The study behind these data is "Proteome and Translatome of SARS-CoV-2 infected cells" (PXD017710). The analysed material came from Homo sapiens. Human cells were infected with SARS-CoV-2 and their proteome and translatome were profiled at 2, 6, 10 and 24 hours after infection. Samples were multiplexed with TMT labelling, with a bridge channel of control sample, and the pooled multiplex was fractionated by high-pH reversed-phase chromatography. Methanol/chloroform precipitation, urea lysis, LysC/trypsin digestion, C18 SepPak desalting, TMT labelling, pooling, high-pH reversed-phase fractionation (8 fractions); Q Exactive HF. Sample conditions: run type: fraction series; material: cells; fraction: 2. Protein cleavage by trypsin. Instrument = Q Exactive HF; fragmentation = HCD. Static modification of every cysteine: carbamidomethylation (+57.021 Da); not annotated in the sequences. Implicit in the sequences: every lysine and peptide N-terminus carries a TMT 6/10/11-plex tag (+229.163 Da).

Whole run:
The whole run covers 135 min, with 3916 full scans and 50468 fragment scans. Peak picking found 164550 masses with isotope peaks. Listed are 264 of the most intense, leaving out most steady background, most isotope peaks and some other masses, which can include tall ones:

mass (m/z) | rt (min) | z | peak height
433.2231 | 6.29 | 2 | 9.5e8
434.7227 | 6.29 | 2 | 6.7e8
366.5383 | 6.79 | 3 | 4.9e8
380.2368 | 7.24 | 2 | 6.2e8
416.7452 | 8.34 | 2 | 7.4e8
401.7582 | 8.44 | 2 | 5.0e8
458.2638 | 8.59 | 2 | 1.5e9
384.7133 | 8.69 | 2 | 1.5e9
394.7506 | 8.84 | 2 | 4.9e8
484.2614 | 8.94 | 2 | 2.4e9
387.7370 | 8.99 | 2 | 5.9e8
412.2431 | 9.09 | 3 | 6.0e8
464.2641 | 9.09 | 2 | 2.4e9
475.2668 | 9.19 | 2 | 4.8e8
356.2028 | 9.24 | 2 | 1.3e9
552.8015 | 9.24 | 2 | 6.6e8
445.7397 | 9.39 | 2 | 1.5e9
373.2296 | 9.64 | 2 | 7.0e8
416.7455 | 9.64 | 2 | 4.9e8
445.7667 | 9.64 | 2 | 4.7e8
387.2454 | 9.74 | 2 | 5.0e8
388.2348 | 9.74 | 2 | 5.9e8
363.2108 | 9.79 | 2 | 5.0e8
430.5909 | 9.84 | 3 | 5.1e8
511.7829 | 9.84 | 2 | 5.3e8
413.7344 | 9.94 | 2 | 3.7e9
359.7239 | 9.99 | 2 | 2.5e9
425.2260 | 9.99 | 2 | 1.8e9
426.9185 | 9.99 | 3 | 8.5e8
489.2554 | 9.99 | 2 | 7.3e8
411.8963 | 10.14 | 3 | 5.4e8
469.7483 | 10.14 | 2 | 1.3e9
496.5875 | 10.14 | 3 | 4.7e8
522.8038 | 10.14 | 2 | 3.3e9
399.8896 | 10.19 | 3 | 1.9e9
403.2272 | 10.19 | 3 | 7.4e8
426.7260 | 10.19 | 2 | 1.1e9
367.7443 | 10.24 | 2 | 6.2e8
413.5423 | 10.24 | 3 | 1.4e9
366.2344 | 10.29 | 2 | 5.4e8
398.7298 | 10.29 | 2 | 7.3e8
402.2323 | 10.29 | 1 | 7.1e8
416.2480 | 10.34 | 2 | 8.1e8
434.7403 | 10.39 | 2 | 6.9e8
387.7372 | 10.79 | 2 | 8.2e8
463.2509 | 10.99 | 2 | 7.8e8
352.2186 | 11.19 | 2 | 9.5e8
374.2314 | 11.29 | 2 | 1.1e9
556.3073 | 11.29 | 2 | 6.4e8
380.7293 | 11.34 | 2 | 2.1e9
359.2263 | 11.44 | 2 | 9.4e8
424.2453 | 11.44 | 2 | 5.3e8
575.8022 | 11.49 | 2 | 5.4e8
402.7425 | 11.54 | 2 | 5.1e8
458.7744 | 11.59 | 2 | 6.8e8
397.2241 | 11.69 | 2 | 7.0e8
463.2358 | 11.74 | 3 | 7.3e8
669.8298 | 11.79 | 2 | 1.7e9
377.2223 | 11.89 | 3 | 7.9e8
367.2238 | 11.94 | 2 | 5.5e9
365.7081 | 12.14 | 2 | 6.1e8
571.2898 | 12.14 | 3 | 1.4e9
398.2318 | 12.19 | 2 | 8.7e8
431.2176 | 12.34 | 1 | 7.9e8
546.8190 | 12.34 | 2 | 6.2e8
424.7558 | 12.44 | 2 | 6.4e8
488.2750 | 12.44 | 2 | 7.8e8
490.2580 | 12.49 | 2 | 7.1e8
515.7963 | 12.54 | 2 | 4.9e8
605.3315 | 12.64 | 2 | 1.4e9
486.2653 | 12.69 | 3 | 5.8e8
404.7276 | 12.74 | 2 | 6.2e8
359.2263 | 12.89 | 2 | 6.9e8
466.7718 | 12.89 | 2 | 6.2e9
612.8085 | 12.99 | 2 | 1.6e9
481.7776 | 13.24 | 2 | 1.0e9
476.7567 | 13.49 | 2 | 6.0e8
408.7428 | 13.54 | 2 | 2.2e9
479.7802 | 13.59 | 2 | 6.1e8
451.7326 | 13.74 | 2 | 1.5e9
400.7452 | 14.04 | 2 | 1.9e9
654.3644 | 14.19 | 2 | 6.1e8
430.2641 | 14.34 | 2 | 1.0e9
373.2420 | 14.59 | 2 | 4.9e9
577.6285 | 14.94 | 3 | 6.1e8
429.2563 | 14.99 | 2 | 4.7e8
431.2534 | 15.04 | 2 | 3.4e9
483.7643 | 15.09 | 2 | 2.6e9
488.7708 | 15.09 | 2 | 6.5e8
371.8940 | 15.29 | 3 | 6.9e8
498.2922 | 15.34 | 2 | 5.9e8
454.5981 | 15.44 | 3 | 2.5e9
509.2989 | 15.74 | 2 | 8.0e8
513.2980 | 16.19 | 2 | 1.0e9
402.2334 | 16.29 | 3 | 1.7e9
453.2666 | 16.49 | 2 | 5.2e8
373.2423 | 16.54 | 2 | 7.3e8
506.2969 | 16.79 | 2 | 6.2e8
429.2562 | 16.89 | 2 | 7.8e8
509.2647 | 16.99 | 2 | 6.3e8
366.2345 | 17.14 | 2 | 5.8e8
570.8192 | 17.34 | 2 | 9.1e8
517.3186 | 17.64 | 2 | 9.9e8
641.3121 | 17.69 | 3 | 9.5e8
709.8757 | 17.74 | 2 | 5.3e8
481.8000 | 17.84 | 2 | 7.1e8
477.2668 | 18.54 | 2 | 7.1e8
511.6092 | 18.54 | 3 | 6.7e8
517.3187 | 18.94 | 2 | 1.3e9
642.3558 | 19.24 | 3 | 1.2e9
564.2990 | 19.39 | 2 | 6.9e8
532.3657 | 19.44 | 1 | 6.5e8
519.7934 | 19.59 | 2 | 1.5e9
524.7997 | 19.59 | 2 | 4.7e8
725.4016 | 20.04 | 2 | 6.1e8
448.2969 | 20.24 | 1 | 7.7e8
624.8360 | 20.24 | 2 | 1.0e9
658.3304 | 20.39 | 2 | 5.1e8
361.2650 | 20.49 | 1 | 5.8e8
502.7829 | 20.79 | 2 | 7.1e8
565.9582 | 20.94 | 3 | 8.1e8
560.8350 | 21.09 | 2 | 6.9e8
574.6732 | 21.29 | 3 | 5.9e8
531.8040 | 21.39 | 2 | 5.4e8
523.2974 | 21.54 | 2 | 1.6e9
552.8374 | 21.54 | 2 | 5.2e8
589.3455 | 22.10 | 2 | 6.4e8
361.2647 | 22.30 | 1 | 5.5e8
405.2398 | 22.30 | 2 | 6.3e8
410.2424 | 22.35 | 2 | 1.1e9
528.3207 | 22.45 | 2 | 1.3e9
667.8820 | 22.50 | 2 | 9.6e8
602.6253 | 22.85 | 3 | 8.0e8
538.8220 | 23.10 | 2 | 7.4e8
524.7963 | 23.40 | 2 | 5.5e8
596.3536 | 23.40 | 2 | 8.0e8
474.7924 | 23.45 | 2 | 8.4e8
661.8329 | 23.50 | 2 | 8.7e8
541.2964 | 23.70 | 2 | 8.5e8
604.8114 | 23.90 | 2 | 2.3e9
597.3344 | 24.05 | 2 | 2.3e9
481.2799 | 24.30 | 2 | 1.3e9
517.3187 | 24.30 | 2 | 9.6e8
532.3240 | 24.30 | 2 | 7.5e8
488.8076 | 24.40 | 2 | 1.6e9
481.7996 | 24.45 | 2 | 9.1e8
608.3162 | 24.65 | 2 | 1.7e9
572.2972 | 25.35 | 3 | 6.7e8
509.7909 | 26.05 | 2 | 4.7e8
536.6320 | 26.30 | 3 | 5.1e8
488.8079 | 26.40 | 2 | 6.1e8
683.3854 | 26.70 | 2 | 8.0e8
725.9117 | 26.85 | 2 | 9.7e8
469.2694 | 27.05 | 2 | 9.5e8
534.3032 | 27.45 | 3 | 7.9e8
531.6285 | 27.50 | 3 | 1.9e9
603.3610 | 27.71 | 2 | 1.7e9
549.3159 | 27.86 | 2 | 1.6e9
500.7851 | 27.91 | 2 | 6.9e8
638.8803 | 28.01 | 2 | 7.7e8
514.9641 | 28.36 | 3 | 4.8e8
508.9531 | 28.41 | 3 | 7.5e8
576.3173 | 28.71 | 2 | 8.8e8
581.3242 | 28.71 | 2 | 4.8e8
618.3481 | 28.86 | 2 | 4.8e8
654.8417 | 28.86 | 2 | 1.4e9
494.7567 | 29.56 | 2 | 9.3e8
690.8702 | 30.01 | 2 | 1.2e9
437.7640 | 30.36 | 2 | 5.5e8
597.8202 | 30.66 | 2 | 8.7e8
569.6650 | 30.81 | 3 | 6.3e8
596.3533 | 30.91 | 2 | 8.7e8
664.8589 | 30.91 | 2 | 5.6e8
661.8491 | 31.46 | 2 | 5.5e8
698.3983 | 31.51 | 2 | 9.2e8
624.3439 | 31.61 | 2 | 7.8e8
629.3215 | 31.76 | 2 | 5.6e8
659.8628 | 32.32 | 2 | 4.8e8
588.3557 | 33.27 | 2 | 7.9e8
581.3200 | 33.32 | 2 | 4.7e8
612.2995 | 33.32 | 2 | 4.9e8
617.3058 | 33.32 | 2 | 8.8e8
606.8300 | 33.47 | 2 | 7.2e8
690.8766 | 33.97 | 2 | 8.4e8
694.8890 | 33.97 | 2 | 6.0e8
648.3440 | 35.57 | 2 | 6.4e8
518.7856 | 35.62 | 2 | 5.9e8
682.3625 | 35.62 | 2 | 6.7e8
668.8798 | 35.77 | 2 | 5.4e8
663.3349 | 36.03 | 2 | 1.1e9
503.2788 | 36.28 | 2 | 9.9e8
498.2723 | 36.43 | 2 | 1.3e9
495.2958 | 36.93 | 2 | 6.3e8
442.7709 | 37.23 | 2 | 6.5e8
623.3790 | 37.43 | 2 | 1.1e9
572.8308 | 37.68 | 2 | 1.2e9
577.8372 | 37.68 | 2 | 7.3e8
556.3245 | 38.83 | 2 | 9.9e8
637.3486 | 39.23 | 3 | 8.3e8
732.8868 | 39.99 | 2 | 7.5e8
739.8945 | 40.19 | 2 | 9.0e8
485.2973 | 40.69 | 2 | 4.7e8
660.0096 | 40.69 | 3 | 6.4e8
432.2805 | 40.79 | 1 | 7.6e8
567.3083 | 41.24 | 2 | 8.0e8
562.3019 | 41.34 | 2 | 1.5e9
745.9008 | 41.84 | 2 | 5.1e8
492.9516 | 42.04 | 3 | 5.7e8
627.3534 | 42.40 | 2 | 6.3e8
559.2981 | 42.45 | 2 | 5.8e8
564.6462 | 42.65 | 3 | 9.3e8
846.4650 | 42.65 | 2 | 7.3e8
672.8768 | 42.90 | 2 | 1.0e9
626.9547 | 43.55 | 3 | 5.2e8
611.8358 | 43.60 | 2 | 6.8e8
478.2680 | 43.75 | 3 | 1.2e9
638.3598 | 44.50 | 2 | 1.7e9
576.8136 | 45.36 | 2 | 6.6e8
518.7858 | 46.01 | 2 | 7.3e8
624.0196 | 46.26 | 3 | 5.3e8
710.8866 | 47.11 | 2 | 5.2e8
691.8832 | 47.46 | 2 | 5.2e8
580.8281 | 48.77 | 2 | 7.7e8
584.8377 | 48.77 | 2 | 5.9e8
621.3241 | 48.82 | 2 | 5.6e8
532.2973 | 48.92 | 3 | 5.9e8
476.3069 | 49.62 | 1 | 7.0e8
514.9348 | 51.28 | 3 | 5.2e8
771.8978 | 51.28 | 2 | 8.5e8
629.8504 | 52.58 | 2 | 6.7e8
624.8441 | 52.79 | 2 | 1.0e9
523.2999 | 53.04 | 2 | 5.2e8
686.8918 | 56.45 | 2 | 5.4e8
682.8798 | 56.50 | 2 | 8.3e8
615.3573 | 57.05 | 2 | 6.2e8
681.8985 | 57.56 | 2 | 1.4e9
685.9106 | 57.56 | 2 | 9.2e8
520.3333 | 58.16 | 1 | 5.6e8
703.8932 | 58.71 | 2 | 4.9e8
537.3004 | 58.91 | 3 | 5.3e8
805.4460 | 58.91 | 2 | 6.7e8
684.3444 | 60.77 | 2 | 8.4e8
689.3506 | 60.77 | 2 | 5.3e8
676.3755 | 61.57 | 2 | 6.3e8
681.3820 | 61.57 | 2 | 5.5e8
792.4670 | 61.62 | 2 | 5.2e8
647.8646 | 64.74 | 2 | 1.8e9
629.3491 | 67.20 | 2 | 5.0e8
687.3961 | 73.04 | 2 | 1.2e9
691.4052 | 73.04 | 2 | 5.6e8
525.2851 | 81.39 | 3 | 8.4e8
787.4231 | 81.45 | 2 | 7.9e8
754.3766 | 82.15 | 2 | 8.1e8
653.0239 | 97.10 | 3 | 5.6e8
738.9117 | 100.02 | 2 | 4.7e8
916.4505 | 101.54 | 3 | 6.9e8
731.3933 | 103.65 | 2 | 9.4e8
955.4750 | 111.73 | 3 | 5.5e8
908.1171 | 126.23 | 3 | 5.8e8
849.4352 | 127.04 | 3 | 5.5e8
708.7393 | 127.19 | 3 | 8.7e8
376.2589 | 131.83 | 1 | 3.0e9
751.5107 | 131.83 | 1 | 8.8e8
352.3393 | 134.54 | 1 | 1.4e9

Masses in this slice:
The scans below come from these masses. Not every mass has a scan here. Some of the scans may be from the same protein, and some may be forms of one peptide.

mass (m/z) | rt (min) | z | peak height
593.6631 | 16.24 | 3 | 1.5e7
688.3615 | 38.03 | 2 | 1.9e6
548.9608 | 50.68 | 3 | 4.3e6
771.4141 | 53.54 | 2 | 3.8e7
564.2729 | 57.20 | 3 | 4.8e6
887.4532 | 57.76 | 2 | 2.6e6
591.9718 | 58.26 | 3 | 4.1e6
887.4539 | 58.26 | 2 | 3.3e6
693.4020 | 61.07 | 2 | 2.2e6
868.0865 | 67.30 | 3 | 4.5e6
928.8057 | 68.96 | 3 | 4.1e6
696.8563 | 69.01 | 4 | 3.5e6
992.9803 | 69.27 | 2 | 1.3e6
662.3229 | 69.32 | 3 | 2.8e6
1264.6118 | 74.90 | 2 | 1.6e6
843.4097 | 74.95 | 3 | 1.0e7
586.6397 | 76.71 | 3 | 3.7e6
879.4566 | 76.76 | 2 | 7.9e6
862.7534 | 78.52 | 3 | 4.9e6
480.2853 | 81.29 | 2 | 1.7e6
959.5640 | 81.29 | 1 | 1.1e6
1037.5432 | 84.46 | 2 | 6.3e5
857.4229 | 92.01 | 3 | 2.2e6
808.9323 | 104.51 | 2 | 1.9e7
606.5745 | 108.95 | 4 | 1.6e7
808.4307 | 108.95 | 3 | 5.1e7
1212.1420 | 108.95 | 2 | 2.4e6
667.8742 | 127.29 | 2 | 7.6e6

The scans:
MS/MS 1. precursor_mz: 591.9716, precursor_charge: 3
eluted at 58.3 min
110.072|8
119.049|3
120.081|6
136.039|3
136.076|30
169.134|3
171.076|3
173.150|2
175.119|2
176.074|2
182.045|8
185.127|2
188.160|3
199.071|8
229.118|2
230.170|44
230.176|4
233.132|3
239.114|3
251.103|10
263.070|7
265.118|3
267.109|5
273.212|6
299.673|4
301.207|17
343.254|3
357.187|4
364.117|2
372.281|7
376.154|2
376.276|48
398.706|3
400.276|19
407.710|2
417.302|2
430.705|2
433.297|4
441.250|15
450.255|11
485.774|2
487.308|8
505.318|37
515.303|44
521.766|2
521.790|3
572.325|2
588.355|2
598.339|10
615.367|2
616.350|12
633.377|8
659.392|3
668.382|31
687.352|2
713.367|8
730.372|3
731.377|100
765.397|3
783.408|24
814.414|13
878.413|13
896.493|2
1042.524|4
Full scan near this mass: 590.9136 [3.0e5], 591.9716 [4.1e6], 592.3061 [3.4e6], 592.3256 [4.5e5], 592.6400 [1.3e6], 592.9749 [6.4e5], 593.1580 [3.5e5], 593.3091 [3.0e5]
What each peak is: y1 +K (376.276), y2 +E (505.318), y3 +Y (668.382), y4 +D (783.408), y5 +I (896.493), b1 +A (301.207), b2 +V (400.276), b3 +D (515.303), b4 +T (616.350), b5 +D (731.377), b6 +M(ox) (878.413), y4-H2O (765.397), b4-H2O (598.339), b5-H2O (713.367), b6-CH4SO (814.414), b8-CH4SO (1042.524), a1 (273.212), a2 (372.281), a3 (487.308), a4 (588.355), internal ID (229.118), internal DM(ox) (263.070), internal TDM(ox) (364.117), internal DM(ox)I (376.154), immonium Y (136.076), whole tag (230.170)
Matches: {"AVDTDM(ox)IDYEK": 0.99}

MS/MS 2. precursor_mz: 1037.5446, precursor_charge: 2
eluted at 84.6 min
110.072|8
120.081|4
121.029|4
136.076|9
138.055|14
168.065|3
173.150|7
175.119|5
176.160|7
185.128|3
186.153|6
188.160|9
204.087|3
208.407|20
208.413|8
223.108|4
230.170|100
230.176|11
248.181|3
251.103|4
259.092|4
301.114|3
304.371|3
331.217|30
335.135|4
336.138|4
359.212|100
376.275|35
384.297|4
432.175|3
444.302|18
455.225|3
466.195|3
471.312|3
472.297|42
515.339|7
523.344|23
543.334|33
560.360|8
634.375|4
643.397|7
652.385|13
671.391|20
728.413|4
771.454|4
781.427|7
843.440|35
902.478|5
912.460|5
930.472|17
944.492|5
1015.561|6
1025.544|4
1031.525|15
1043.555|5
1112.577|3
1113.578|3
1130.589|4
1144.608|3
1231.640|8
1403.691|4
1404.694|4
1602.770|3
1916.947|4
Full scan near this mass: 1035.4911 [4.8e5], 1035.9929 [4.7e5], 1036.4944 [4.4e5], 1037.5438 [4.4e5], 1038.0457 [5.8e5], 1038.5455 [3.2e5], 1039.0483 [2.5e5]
What each peak is: y1 +K (376.275), y2 +F (523.344), y3 +E (652.385), y4 +E (781.427), y5 +Y (944.492), y6 +S (1031.525), y7 +I (1144.608), y8 +S (1231.640), y10 +GD (1403.691), y12 +AQ (1602.770), b1 +E (359.212), b2 +I (472.297), b3 +A (543.334), b4 +Q (671.391), b5 +G (728.413), b6 +D (843.440), b7 +S (930.472), b8 +I (1043.555), b9 +S (1130.589), y3-H2O (634.375), b7-H2O (912.460), b8-H2O (1025.544), b9-H2O (1112.577), b11-H2O (1404.694), a1 (331.217), a2 (444.302), a3 (515.339), a4 (643.397), a7 (902.478), a8 (1015.561), internal IA (185.128), internal SY-CO (223.108), internal SY (251.103), internal EE (259.092), internal QGD (301.114), immonium F (120.081), immonium Y (136.076), whole tag (230.170), b9-H2O M+1 (1113.578)
Matches: {"EIAQGDSISYEEFK": 0.99}

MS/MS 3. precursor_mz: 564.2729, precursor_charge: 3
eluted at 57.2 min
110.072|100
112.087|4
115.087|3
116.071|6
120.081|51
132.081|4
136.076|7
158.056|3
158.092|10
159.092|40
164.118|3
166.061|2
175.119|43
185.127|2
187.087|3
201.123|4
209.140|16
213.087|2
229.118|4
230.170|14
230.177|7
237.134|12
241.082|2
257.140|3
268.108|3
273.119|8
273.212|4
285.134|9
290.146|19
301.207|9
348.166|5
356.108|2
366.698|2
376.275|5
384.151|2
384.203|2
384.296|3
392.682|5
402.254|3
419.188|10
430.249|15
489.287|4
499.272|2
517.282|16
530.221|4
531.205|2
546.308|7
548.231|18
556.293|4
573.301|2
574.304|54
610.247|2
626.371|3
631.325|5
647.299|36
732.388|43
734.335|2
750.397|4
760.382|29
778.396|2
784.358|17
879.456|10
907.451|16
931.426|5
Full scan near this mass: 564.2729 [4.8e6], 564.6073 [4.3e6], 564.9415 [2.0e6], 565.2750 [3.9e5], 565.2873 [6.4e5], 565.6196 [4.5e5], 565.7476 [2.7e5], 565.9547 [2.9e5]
What each peak is: y1 +R (175.119), y2 +D (290.146), y3 +E (419.188), y4 +E (548.231), y5 +V (647.299), y6 +H (784.358), y6++ (392.682), y7 +F (931.426), b1 +A (301.207), b2 +E (430.249), b3 +S (517.282), b4 +G (574.304), b5 +W (760.382), b6 +F (907.451), y1-NH3 (158.092), y2-NH3 (273.119), y4-H2O (530.221), y4-NH3 (531.205), b3-H2O (499.272), b4-H2O (556.293), a1 (273.212), a2 (402.254), a3 (489.287), a4 (546.308), a5 (732.388), a6 (879.456), internal VE-CO (201.123), internal HV-CO (209.140), internal VE (229.118), internal HV (237.134), internal FH-CO (257.140), internal FH (285.134), internal FHV (384.203), immonium H (110.072), immonium R-NH3 (112.087), immonium F (120.081), immonium W (159.092), whole tag (230.170)
Matches: {"AESGWFHVEEDR": 0.99}

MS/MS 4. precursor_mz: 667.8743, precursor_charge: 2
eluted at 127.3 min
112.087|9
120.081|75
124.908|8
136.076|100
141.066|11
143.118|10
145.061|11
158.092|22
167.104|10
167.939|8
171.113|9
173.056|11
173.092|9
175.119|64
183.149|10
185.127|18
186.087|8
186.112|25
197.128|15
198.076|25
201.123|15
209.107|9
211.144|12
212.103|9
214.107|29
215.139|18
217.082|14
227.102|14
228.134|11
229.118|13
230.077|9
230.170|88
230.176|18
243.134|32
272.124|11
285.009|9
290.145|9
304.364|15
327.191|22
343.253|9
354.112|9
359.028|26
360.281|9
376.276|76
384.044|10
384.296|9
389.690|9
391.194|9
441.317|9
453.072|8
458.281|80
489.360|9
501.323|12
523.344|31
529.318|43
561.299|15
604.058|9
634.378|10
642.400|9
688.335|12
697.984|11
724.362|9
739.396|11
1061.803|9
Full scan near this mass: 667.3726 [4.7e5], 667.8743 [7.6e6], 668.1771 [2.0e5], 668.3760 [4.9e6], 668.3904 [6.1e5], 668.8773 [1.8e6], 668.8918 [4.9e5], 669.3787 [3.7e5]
What each peak is: no ion series assigned
Matches: no reliable match

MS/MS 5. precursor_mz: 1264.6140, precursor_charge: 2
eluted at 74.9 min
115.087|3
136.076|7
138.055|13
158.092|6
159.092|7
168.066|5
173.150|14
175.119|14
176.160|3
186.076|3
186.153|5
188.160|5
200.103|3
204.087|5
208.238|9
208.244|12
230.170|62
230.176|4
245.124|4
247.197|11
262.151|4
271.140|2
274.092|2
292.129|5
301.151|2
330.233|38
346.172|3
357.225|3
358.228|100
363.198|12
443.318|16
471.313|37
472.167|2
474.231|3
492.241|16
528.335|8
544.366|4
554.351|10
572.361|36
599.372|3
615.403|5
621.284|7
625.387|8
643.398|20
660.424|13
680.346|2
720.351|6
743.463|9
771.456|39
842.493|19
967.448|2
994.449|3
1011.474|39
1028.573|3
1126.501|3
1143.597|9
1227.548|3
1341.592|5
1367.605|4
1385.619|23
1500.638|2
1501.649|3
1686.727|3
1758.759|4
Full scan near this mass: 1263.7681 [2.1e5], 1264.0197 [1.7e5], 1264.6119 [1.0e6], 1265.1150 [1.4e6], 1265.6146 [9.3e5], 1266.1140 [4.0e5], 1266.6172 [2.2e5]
What each peak is: y1 +R (175.119), y2 +S (262.151), y3 +T (363.198), y4 +E (492.241), y5 +E (621.284), y6 +V (720.351), y8 +YQ (1011.474), y9 +D (1126.501), y10 +T (1227.548), y12 +GT (1385.619), y13 +D (1500.638), y14 +W (1686.727), b1 +Q (358.228), b2 +I (471.313), b3 +T (572.361), b4 +A (643.398), b5 +Q (771.456), b6 +A (842.493), b7 +W (1028.573), b8 +D (1143.597), y1-NH3 (158.092), y2-NH3 (245.124), y3-NH3 (346.172), y4-H2O (474.231), y8-NH3 (994.449), y12-H2O (1367.605), b3-H2O (554.351), b4-H2O (625.387), a1 (330.233), a2 (443.318), a3 (544.366), a4 (615.403), a5 (743.463), internal AQ (200.103), internal AQA (271.140), internal YQ (292.129), internal TAQ (301.151), immonium Y (136.076), immonium W (159.092), whole tag (230.170), y13 M+1 (1501.649)
Matches: {"QITAQAWDGTTDYQVEETSR": 0.99}

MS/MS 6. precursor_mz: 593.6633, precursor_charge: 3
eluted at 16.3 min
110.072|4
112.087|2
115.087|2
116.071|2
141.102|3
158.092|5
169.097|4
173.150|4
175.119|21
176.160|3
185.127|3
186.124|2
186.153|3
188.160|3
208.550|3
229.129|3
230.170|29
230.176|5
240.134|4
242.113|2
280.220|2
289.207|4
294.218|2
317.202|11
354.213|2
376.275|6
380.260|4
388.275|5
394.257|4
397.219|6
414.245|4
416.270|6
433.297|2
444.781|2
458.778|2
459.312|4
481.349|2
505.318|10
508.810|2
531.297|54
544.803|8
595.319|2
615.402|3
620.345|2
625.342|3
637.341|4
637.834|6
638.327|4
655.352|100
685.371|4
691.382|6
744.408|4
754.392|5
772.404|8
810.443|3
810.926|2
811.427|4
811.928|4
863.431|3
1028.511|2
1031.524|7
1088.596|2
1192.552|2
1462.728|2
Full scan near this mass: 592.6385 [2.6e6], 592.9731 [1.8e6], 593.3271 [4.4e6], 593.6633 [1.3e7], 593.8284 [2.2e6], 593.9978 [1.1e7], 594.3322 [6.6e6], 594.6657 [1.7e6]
What each peak is: y1 +K (376.275), y2 +E (505.318), y3 +D (620.345), y4 +A (691.382), y6 +GD (863.431), y9 +AEE (1192.552), b1++ +K (294.218), b3++ +AE (394.257), b4++ +E (458.778), b6 +GD (1088.596), b6++ (544.803), b8++ +AD (637.834), whole tag (230.170)
Matches: {"KAEEGDADEK": 0.90}

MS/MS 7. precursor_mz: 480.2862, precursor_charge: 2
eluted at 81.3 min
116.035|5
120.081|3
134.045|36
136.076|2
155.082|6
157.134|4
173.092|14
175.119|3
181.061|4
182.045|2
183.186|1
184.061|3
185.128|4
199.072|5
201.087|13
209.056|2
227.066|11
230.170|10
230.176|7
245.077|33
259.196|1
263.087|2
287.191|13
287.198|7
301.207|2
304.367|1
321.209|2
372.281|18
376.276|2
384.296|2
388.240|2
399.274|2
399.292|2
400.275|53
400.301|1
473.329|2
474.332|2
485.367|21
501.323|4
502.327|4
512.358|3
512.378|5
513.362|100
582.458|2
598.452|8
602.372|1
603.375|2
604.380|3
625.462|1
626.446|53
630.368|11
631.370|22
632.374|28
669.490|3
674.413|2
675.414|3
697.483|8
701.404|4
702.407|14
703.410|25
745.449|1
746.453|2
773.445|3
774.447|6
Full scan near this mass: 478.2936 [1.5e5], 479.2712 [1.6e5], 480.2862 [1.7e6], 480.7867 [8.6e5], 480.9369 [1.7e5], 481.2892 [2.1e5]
What each peak is: y1 +D (134.045), y2 +E (263.087), b1 +G (287.191), b2 +L (400.275), b3 +I (513.362), b4 +L (626.446), b5 +A (697.483), y1-H2O (116.035), y2-H2O (245.077), a1 (259.196), a2 (372.281), a3 (485.367), a4 (598.452), a5 (669.490), internal LA-CO (157.134), internal AE-CO (173.092), internal LA (185.128), internal AE (201.087), whole tag (230.170)
Matches: {"GLILAED": 0.98}

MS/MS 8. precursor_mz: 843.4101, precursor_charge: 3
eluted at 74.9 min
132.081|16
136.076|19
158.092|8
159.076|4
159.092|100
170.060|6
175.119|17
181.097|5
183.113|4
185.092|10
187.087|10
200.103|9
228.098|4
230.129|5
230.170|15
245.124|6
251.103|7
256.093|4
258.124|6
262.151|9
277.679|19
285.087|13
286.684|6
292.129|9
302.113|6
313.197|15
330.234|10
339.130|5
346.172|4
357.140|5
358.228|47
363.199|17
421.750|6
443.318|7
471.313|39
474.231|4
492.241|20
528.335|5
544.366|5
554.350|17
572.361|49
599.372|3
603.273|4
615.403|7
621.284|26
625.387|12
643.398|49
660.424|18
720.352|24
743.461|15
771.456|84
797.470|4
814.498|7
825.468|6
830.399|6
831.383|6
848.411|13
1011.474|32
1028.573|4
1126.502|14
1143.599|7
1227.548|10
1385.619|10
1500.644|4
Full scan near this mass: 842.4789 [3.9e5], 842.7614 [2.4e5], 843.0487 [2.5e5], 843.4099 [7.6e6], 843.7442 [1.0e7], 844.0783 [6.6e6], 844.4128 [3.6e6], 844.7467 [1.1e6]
Same neutral mass as scan 5, at another charge and at about the same time. Shared peaks include scan 5's y4, y5, y6, y8, y9, y10, y12 and y13.
What each peak is: y1 +R (175.119), y2 +S (262.151), y3 +T (363.199), y4 +E (492.241), y5 +E (621.284), y6 +V (720.352), y7 +Q (848.411), y8 +Y (1011.474), y9 +D (1126.502), y10 +T (1227.548), y12 +GT (1385.619), y13 +D (1500.644), b1 +Q (358.228), b2 +I (471.313), b3 +T (572.361), b4 +A (643.398), b5 +Q (771.456), b7 +AW (1028.573), b8 +D (1143.599), y1-NH3 (158.092), y2-NH3 (245.124), y3-NH3 (346.172), y4-H2O (474.231), y5-H2O (603.273), y7-H2O (830.399), y7-NH3 (831.383), b3-H2O (554.350), b4-H2O (625.387), b6-NH3 (825.468), a1 (330.234), a2 (443.318), a3 (544.366), a4 (615.403), a5 (743.461), internal GT (159.076), internal AQ (200.103), internal AW-CO (230.129), internal AW (258.124), internal YQ (292.129), internal WD (302.113), immonium Y (136.076), immonium W (159.092), whole tag (230.170)
Matches: {"QITAQAWDGTTDYQVEETSR": 0.99}

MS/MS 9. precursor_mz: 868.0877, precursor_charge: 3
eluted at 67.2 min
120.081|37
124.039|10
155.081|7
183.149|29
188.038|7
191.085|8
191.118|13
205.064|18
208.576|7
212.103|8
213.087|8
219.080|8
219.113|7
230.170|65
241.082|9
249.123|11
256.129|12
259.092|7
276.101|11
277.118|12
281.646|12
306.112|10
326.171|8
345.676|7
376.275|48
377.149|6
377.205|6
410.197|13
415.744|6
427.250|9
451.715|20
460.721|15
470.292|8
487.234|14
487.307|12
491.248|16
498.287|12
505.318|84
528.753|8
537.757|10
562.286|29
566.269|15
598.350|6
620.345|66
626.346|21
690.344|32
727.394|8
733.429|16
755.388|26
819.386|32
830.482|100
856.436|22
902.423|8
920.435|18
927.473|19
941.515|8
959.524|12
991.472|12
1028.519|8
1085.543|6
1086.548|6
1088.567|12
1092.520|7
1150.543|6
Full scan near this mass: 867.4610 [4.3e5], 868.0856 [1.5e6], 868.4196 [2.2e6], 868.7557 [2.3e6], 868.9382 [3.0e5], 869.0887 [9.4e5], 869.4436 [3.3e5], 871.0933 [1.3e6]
What each peak is: y1 +K (376.275), y2 +E (505.318), y3 +D (620.345), y4 +I (733.429), y5 +P (830.482), y5++ (415.744), y6 +E (959.524), y7 +E (1088.567), b1 +M(ox) (377.205), b2 +N (491.248), b3 +A (562.286), b4 +Q (690.344), b5 +E (819.386), b6 +T (920.435), b7 +A (991.472), b8 +T (1092.520), y2-H2O (487.307), y6-H2O (941.515), b2-CH4SO (427.250), b3-CH4SO (498.287), b4-CH4SO (626.346), b5-CH4SO (755.388), b6-CH4SO (856.436), b6-H2O (902.423), b7-CH4SO (927.473), b8-CH4SO (1028.519), b9-CH4SO (1085.543), internal M(ox)A-CO (191.085), internal AF-CO (191.118), internal GM(ox) (205.064), internal M(ox)A (219.080), internal AF (219.113), internal EE-H2O (241.082), internal FE-CO (249.123), internal EE (259.092), internal GM(ox)A (276.101), internal FE (277.118), internal TGM(ox) (306.112), internal PID (326.171), internal ATGM(ox) (377.149), immonium F (120.081), whole tag (230.170), b9-CH4SO M+1 (1086.548)
Matches: {"M(ox)NAQETATGM(ox)AFEEPIDEK": 0.99}

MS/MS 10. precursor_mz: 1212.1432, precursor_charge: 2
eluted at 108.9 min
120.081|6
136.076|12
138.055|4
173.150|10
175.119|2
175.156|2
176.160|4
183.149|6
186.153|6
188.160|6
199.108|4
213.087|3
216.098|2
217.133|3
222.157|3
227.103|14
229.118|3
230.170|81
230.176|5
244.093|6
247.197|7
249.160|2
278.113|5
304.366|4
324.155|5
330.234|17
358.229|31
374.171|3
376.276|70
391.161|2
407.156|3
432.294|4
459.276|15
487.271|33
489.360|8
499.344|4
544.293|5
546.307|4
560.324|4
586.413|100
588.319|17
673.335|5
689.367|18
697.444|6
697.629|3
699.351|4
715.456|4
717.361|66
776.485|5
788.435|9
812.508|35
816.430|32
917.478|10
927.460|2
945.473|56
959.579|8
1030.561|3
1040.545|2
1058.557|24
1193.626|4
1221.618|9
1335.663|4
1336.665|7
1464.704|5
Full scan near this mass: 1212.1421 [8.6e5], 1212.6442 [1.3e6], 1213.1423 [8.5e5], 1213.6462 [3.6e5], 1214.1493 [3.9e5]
What each peak is: y1 +K (376.276), y2 +I (489.360), y3 +P (586.413), y4 +E (715.456), y5 +P (812.508), y6 +F (959.579), b1 +Q (358.229), b2 +E (487.271), b3 +T (588.319), b4 +E (717.361), b5 +V (816.430), b6 +E (945.473), b7 +L (1058.557), b8 +Y (1221.618), b9 +N (1335.663), b10 +E (1464.704), y4-H2O (697.444), b4-H2O (699.351), b6-H2O (927.460), b7-H2O (1040.545), a1 (330.234), a2 (459.276), a3 (560.324), a4 (689.367), a5 (788.435), a6 (917.478), a7 (1030.561), a8 (1193.626), internal PE-CO (199.108), internal NE-CO (216.098), internal PE (227.103), internal EV (229.118), internal NE (244.093), internal YN (278.113), internal PEP (324.155), internal EFP (374.171), internal NEF (391.161), internal YNE (407.156), immonium F (120.081), immonium Y (136.076), whole tag (230.170), b9 M+1 (1336.665)
Matches: {"QETEVELYNEFPEPIK": 0.99}

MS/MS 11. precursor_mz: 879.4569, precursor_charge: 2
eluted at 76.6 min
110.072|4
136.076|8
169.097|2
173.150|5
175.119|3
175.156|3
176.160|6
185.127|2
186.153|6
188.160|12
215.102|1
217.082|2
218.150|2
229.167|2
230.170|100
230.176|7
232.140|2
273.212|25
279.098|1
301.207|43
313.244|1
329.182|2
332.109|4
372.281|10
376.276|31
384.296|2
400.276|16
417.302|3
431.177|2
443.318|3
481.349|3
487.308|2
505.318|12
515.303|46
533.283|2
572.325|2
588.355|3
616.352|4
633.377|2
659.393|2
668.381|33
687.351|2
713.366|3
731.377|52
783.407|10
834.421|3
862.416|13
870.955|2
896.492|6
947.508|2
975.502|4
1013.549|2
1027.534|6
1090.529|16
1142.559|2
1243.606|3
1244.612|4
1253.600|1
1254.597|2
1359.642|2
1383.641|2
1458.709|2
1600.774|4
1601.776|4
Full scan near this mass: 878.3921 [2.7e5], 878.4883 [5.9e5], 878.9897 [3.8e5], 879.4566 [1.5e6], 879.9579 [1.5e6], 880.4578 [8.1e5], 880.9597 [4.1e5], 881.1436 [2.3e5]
Compared with scan 1, this peptide measures about 15.99 Da lighter. Recurring here: scan 1's b3, b4, b5, y1, y2, y3, y4 and y5. Moved by the same mass: that scan's b6 to 862.416.
What each peak is: y1 +K (376.276), y2 +E (505.318), y3 +Y (668.381), y4 +D (783.407), y5 +I (896.492), y6 +M (1027.534), y7 +D (1142.559), y8 +T (1243.606), b1 +A (301.207), b2 +V (400.276), b3 +D (515.303), b4 +T (616.352), b5 +D (731.377), b6 +M (862.416), b7 +I (975.502), b8 +D (1090.529), b9 +Y (1253.600), b5-H2O (713.366), a1 (273.212), a2 (372.281), a3 (487.308), a4 (588.355), a6 (834.421), a7 (947.508), internal VD (215.102), internal DT (217.082), internal DY (279.098), internal DTD (332.109), internal VDTD (431.177), immonium Y (136.076), whole tag (230.170), y8 M+1 (1244.612), b9 M+1 (1254.597)
Matches: {"AVDTDMIDYEK": 0.99}

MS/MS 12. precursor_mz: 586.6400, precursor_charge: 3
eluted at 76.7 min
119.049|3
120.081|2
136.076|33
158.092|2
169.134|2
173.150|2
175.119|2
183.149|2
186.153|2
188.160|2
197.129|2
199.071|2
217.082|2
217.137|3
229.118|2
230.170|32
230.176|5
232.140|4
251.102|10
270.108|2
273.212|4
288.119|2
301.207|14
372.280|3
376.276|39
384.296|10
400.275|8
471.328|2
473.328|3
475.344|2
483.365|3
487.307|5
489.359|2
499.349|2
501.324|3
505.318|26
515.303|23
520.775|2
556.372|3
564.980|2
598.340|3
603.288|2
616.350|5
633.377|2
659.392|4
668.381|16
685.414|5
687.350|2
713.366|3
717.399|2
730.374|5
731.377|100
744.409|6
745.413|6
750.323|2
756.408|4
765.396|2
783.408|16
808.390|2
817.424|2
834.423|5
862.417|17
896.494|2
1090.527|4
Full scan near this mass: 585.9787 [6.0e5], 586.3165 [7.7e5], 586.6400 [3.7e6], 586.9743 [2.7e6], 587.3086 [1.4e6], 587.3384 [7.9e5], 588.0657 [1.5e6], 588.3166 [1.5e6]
Same neutral mass as scan 11, in a different charge state and at about the same time. Shared peaks include scan 11's b5, b6, b8, y1, y2, y3, y4 and y5.
What each peak is: y1 +K (376.276), y2 +E (505.318), y3 +Y (668.381), y4 +D (783.408), y5 +I (896.494), b1 +A (301.207), b2 +V (400.275), b3 +D (515.303), b4 +T (616.350), b5 +D (731.377), b6 +M (862.417), b8 +ID (1090.527), y4-H2O (765.396), b4-H2O (598.340), b5-H2O (713.366), a1 (273.212), a2 (372.280), a3 (487.307), a6 (834.423), internal DT-H2O (199.071), internal DT (217.082), internal ID (229.118), immonium Y (136.076), whole tag (230.170)
Matches: {"AVDTDMIDYEK": 0.99}

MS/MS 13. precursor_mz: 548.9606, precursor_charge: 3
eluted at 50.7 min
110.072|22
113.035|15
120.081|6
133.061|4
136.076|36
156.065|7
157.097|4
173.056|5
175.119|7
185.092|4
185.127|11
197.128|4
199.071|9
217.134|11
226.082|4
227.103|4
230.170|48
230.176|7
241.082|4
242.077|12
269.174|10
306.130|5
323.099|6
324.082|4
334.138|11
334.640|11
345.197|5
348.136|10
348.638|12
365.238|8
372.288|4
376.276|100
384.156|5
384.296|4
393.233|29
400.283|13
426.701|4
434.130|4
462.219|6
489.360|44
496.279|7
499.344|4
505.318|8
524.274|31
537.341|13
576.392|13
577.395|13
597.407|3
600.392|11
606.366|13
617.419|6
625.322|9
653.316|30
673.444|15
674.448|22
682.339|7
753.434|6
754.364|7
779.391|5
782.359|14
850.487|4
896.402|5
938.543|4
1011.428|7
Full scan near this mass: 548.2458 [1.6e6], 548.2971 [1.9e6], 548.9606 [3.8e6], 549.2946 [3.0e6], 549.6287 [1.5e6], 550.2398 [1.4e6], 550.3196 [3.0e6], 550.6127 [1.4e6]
What each peak is: no ion series assigned
Matches: unassigned

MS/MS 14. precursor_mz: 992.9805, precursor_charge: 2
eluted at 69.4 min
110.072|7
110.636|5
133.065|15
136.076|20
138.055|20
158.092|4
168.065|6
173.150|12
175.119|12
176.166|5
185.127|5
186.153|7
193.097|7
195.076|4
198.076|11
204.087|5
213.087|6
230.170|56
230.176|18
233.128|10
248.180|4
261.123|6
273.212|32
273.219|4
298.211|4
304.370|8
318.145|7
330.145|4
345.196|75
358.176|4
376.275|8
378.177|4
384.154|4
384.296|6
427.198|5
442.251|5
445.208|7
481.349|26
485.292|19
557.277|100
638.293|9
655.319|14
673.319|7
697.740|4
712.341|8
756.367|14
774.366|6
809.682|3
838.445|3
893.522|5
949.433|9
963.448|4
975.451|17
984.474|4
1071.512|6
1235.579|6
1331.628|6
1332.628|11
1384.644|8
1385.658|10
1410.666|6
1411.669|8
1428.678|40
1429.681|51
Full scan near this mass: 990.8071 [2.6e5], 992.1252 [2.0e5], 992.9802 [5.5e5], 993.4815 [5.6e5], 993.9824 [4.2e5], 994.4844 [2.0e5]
What each peak is: y1 +R (175.119), y5 (655.319), y6 +T (756.367), y8 +VE (984.474), y9 +S (1071.512), y11 +PY (1331.628), y12 +P (1428.678), b1 +D (345.196), b2 +P (442.251), b3 +D (557.277), y1-NH3 (158.092), y3-NH3 (378.177), y5-NH3 (638.293), y12-H2O (1410.666), internal PYG (318.145), internal PPY (358.176), internal YGY (384.154), internal PPYS (445.208), internal PPYSVE (673.319), immonium Y (136.076), whole tag (230.170), y12-H2O M+1 (1411.669), y12 M+1 (1429.681)
Matches: {"DPDPPYSVETPYGYR": 0.99}

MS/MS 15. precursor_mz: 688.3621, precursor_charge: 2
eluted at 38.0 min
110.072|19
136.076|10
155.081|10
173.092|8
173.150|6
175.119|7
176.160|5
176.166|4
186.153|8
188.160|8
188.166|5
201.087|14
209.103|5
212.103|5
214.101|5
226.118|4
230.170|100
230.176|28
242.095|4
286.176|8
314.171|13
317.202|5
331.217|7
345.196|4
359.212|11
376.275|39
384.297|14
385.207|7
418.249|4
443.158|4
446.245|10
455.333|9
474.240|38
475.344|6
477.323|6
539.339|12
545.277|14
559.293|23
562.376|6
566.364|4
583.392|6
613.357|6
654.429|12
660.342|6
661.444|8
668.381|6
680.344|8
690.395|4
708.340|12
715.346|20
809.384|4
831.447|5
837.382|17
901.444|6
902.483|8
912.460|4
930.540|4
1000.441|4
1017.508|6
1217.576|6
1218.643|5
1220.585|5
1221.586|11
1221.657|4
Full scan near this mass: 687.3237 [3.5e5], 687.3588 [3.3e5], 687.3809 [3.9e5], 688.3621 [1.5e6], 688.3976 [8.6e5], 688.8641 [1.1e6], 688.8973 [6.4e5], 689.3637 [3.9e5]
What each peak is: y1 +K (376.275), y2 +Y (539.339), y3 +E (668.381), y4 +Y (831.447), y5 +A (902.483), y6 +D (1017.508), b1 +E (359.212), b2 +D (474.240), b3 +A (545.277), b4 +Y (708.340), b5 +E (837.382), b6 +Y (1000.441), a1 (331.217), a2 (446.245), a4 (680.344), a5 (809.384), immonium Y (136.076), whole tag (230.170)
Matches: {"EDAYEYK": 0.99}

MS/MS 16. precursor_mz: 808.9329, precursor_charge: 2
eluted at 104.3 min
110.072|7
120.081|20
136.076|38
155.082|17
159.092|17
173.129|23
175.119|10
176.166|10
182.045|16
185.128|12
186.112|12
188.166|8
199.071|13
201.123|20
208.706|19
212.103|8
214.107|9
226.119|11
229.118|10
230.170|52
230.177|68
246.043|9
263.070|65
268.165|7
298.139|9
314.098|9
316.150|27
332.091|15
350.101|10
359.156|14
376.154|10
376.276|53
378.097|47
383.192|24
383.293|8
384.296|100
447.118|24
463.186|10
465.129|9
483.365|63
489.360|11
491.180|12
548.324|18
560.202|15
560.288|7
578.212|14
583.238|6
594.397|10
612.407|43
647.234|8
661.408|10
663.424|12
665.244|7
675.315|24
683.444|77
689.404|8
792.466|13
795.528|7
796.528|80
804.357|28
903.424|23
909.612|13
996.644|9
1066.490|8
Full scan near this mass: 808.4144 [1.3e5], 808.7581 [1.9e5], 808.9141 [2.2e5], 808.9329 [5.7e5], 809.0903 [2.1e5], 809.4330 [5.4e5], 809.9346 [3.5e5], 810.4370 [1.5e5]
What each peak is: no ion series assigned
Matches: unidentified

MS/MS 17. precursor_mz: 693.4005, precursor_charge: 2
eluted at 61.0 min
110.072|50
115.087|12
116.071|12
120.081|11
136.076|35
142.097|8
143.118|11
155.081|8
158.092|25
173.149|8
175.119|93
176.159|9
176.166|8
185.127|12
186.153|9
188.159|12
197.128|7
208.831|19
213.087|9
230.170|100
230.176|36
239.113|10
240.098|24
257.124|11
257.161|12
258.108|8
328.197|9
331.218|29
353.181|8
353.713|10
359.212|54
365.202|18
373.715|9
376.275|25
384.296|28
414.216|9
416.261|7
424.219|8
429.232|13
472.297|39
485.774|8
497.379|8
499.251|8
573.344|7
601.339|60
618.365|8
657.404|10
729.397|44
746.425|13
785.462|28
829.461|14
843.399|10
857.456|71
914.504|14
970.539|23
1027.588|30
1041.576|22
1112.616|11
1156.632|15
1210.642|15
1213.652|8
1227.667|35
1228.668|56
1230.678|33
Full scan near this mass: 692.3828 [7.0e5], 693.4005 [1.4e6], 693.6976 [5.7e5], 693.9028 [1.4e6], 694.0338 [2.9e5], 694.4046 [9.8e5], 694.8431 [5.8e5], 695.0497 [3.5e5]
What each peak is: y1 +R (175.119), y4 +AAV (416.261), y6 +QL (657.404), y7 +Q (785.462), y8 +E (914.504), y9 +L (1027.588), b1 +E (359.212), b2 +L (472.297), b3 +E (601.339), b4 +Q (729.397), b5 +Q (857.456), b6 +L (970.539), b7 +A (1041.576), b8 +A (1112.616), y1-NH3 (158.092), y2-NH3 (257.161), y3-NH3 (328.197), a1 (331.218), a3 (573.344), a5 (829.461), internal LA (185.127), internal EQ-H2O (240.098), internal QQ (257.124), internal EQ (258.108), internal LEQQ (499.251), whole tag (230.170)
Matches: {"ELEQQLAAVR": 0.99}

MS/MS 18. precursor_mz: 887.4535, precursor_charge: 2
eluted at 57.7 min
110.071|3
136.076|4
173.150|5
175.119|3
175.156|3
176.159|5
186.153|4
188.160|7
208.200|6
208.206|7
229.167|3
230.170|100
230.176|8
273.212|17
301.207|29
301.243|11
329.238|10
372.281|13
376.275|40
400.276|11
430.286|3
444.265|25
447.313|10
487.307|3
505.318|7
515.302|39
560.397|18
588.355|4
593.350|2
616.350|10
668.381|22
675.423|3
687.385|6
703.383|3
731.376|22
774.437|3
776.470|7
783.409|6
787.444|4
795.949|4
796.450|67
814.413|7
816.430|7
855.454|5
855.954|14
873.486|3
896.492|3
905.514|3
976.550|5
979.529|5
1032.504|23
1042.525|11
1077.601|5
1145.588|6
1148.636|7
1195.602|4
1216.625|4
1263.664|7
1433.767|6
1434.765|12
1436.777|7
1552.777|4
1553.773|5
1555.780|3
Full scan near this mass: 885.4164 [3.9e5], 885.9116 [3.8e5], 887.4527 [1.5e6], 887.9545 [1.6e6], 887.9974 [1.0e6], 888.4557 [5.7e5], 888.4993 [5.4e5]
The same neutral mass as scan 1, in a different charge state. Recurring here: that scan's b3, b4, b5, y1, y2, y3, y4 and y5.
What each peak is: y1 +K (376.275), y2 +E (505.318), y3 +Y (668.381), y4 +D (783.409), y5 +I (896.492), b1 +A (301.207), b2 +V (400.276), b3 +D (515.302), b4 +T (616.350), b5 +D (731.376), y6-CH4SO (979.529), y8-CH4SO (1195.602), b6-CH4SO (814.413), b8-CH4SO (1042.525), a1 (273.212), a2 (372.281), a3 (487.307), a4 (588.355), a5 (703.383), parent-CH4SO++ (855.454), immonium Y (136.076), whole tag (230.170)
Matches: {"AVDTDM(ox)IDYEK": 0.99}

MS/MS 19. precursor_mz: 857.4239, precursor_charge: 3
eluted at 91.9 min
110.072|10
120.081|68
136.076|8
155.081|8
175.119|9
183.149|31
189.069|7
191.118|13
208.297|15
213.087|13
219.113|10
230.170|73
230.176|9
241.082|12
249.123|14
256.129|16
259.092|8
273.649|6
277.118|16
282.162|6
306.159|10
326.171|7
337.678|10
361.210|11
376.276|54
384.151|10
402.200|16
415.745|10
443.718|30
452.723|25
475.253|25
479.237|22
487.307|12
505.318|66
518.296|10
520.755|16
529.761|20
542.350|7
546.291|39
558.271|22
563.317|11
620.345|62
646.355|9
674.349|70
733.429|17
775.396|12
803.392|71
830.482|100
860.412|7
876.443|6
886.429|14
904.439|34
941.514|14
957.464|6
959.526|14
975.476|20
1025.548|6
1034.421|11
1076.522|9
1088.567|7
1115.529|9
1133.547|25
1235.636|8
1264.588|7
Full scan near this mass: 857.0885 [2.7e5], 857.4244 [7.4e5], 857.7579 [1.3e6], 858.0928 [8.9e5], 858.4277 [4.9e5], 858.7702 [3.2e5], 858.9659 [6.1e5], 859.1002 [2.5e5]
Compared with scan 9, this peptide measures about 31.99 Da lighter. Shared peaks include scan 9's y1, y2, y3, y4, y5, y5++, y6 and y7.
What each peak is: y1 +K (376.276), y2 +E (505.318), y3 +D (620.345), y4 +I (733.429), y5 +P (830.482), y5++ (415.745), y6 +E (959.526), y7 +E (1088.567), y8 +F (1235.636), b1 +M (361.210), b2 +N (475.253), b3 +A (546.291), b4 +Q (674.349), b5 +E (803.392), b6 +T (904.439), b7 +A (975.476), b8 +T (1076.522), b9 +G (1133.547), b10 +M (1264.588), y2-H2O (487.307), y6-H2O (941.514), b6-H2O (886.429), b7-H2O (957.464), b9-H2O (1115.529), a3 (518.296), a4 (646.355), a5 (775.396), a6 (876.443), internal GM (189.069), internal AF-CO (191.118), internal AF (219.113), internal EE-H2O (241.082), internal FE-CO (249.123), internal EE (259.092), internal FE (277.118), internal PID (326.171), immonium F (120.081), whole tag (230.170)
Matches: {"MNAQETATGMAFEEPIDEK": 0.99}

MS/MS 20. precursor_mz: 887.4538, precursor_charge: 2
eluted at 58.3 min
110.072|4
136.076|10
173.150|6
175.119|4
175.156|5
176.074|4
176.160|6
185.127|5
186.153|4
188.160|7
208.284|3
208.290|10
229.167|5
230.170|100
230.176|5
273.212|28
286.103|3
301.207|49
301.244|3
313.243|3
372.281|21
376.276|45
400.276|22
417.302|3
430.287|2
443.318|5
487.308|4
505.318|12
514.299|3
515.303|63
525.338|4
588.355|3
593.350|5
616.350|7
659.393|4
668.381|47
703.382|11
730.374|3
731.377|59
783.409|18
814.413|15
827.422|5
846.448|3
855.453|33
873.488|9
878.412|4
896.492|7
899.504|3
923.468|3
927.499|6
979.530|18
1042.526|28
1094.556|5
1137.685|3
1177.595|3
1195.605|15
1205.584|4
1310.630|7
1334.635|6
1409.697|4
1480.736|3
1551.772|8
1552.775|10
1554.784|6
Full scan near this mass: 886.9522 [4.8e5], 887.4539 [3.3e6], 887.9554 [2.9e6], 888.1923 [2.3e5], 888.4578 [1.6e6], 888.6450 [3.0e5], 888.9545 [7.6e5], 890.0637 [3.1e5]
The same neutral mass as scan 1, in a different charge state and at about the same time. Shared peaks include scan 1's b4, b5, b6, y1, y2, y3, y4 and y5.
What each peak is: y1 +K (376.276), y2 +E (505.318), y3 +Y (668.381), y4 +D (783.409), y5 +I (896.492), b1 +A (301.207), b2 +V (400.276), b3 +D (515.303), b4 +T (616.350), b5 +D (731.377), b6 +M(ox) (878.412), y6-CH4SO (979.530), y7-CH4SO (1094.556), y8-CH4SO (1195.605), y9-CH4SO (1310.630), y10-CH4SO (1409.697), b6-CH4SO (814.413), b7-CH4SO (927.499), b8-CH4SO (1042.526), b9-CH4SO (1205.584), b10-CH4SO (1334.635), a1 (273.212), a2 (372.281), a3 (487.308), a4 (588.355), a5 (703.382), parent-CH4SO++ (855.453), immonium Y (136.076), whole tag (230.170)
Matches: {"AVDTDM(ox)IDYEK": 0.99}

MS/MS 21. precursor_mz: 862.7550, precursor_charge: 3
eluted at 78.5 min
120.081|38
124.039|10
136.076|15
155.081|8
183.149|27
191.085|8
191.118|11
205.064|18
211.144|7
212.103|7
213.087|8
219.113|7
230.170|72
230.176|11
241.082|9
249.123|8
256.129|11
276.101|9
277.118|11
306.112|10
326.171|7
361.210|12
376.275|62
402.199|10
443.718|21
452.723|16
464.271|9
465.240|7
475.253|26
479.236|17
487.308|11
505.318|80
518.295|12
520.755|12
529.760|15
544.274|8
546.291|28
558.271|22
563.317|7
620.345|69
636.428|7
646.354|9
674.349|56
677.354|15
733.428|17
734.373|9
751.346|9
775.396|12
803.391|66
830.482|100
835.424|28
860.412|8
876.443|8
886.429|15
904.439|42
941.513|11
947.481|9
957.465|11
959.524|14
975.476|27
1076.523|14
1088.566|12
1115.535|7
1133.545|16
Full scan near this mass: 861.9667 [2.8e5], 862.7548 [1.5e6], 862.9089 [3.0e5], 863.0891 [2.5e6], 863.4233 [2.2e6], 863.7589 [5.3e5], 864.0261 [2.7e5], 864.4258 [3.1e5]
Compared with scan 9, this peptide measures about 16.00 Da lighter. Shared peaks include scan 9's y1, y2, y3, y4, y5, y6 and y7. Shifted by that mass: scan 9's b1 to 361.210, b2 to 475.253, b3 to 546.291, b4 to 674.349, b5 to 803.391.
What each peak is: y1 +K (376.275), y2 +E (505.318), y3 +D (620.345), y4 +I (733.428), y5 +P (830.482), y6 +E (959.524), y7 +E (1088.566), b1 +M (361.210), b2 +N (475.253), b3 +A (546.291), b4 +Q (674.349), b5 +E (803.391), b6 +T (904.439), b7 +A (975.476), b8 +T (1076.523), b9 +G (1133.545), y2-H2O (487.308), y6-H2O (941.513), b6-H2O (886.429), b7-H2O (957.465), b9-H2O (1115.535), a3 (518.295), a4 (646.354), a5 (775.396), a6 (876.443), a7 (947.481), internal PI-CO (183.149), internal AF-CO (191.118), internal GM(ox) (205.064), internal PI (211.144), internal AF (219.113), internal FE-CO (249.123), internal GM(ox)A (276.101), internal FE (277.118), internal TGM(ox) (306.112), internal PID (326.171), immonium F (120.081), whole tag (230.170)
Matches: {"MNAQETATGM(ox)AFEEPIDEK": 0.99}

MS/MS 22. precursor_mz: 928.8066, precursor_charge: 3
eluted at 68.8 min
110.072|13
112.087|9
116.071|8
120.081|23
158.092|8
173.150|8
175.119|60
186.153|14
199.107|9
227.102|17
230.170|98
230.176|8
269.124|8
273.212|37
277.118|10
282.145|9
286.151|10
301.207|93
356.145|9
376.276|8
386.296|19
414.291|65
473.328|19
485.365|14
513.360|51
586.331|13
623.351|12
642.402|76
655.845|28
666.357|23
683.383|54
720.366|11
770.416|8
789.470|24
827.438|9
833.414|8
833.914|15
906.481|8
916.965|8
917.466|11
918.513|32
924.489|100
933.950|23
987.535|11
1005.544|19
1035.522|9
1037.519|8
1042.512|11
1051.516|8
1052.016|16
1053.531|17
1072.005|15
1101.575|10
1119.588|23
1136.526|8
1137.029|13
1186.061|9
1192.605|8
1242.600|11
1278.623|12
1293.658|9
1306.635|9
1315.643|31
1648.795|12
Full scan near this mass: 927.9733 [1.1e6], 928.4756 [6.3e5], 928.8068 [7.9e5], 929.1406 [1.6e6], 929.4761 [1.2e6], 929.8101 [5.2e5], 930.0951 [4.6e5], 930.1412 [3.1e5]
What each peak is: y1 +R (175.119), y5 (586.331), y6 +P (683.383), y7 +S (770.416), y8 +G (827.438), y9 +P (924.489), y10 +E (1053.531), y12++ +TR (655.845), y13++ +E (720.366), y15++ +PE (833.414), y17++ +SN (933.950), y19++ +FE (1072.005), y20++ +E (1136.526), y21++ +V (1186.061), y22++ +L (1242.600), b1 +A (301.207), b2 +L (414.291), b3 +V (513.360), b4 +E (642.402), b5 +F (789.470), b6 +E (918.513), b7 +S (1005.544), b8 +N (1119.588), b17++ (1051.516), y1-NH3 (158.092), y2-NH3 (286.151), y6-NH3 (666.357), y9-H2O (906.481), y10-H2O (1035.522), y11-NH3 (1192.605), y12-NH3 (1293.658), y15-NH3 (1648.795), b7-H2O (987.535), b8-H2O (1101.575), b17-H2O++ (1042.512), a1 (273.212), a2 (386.296), a3 (485.365), internal PE-CO (199.107), internal PE (227.102), internal EF (277.118), internal SPP (282.145), internal PEE (356.145), immonium R-NH3 (112.087), immonium F (120.081), whole tag (230.170), y15++ M+1 (833.914), b17++ M+1 (1052.016), y20++ M+1 (1137.029)
Matches: {"ALVEFESNPEETREPGSPPSVQR": 0.99}

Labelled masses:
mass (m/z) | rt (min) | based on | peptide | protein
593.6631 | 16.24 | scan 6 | KAEEGDADEK | HTATSF1
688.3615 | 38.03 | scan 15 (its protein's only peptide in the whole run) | EDAYEYK | MPHOSPH10 (rests on one peptide)
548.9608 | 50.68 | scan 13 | no label | -
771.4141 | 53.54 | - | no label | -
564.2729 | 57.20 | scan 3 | AESGWFHVEEDR | HTATSF1
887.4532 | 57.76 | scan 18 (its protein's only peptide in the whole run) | AVDTDM(ox)IDYEK | ENTPD5 (rests on one peptide)
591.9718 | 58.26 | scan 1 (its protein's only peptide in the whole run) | AVDTDM(ox)IDYEK | ENTPD5 (rests on one peptide)
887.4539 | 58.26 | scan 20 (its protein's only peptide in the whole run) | AVDTDM(ox)IDYEK | ENTPD5 (rests on one peptide)
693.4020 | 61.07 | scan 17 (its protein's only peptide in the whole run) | ELEQQLAAVR | PHETA1 (rests on one peptide)
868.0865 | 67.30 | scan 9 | M(ox)NAQETATGM(ox)AFEEPIDEK | HTATSF1
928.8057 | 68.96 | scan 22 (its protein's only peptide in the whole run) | ALVEFESNPEETREPGSPPSVQR | CCDC86 (rests on one peptide)
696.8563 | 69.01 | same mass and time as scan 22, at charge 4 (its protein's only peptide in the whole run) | ALVEFESNPEETREPGSPPSVQR | CCDC86 (rests on one peptide)
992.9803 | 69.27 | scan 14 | DPDPPYSVETPYGYR | KANK2
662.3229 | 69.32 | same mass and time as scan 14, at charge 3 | DPDPPYSVETPYGYR | KANK2
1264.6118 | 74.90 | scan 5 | QITAQAWDGTTDYQVEETSR | HTATSF1
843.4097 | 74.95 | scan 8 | QITAQAWDGTTDYQVEETSR | HTATSF1
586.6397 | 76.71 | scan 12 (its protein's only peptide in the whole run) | AVDTDMIDYEK | ENTPD5 (rests on one peptide)
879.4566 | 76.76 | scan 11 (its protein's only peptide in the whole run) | AVDTDMIDYEK | ENTPD5 (rests on one peptide)
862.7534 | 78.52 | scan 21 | MNAQETATGM(ox)AFEEPIDEK | HTATSF1
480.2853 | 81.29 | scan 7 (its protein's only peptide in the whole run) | GLILAED | NUSAP1 (rests on one peptide)
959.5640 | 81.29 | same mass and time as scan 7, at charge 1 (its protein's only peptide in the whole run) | GLILAED | NUSAP1 (rests on one peptide)
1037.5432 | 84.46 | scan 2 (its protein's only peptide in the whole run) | EIAQGDSISYEEFK | LPCAT2 (rests on one peptide)
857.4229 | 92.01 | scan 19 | MNAQETATGMAFEEPIDEK | HTATSF1
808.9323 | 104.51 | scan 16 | no label | -
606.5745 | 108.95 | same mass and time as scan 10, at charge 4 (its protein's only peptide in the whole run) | QETEVELYNEFPEPIK | RAB7A (rests on one peptide)
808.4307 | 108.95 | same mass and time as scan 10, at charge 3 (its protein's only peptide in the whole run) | QETEVELYNEFPEPIK | RAB7A (rests on one peptide)
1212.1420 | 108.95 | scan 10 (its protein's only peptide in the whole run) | QETEVELYNEFPEPIK | RAB7A (rests on one peptide)
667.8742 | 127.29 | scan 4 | no label | -

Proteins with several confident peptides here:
- Scans 3, 5, 6, 8, 9, 19 and 21: 4 peptides of 17S U2 SnRNP complex component HTATSF1 (HTATSF1, O43719). These scans cover residues 120-131, 341-360, 411-429 and 662-671 of its 755 residues.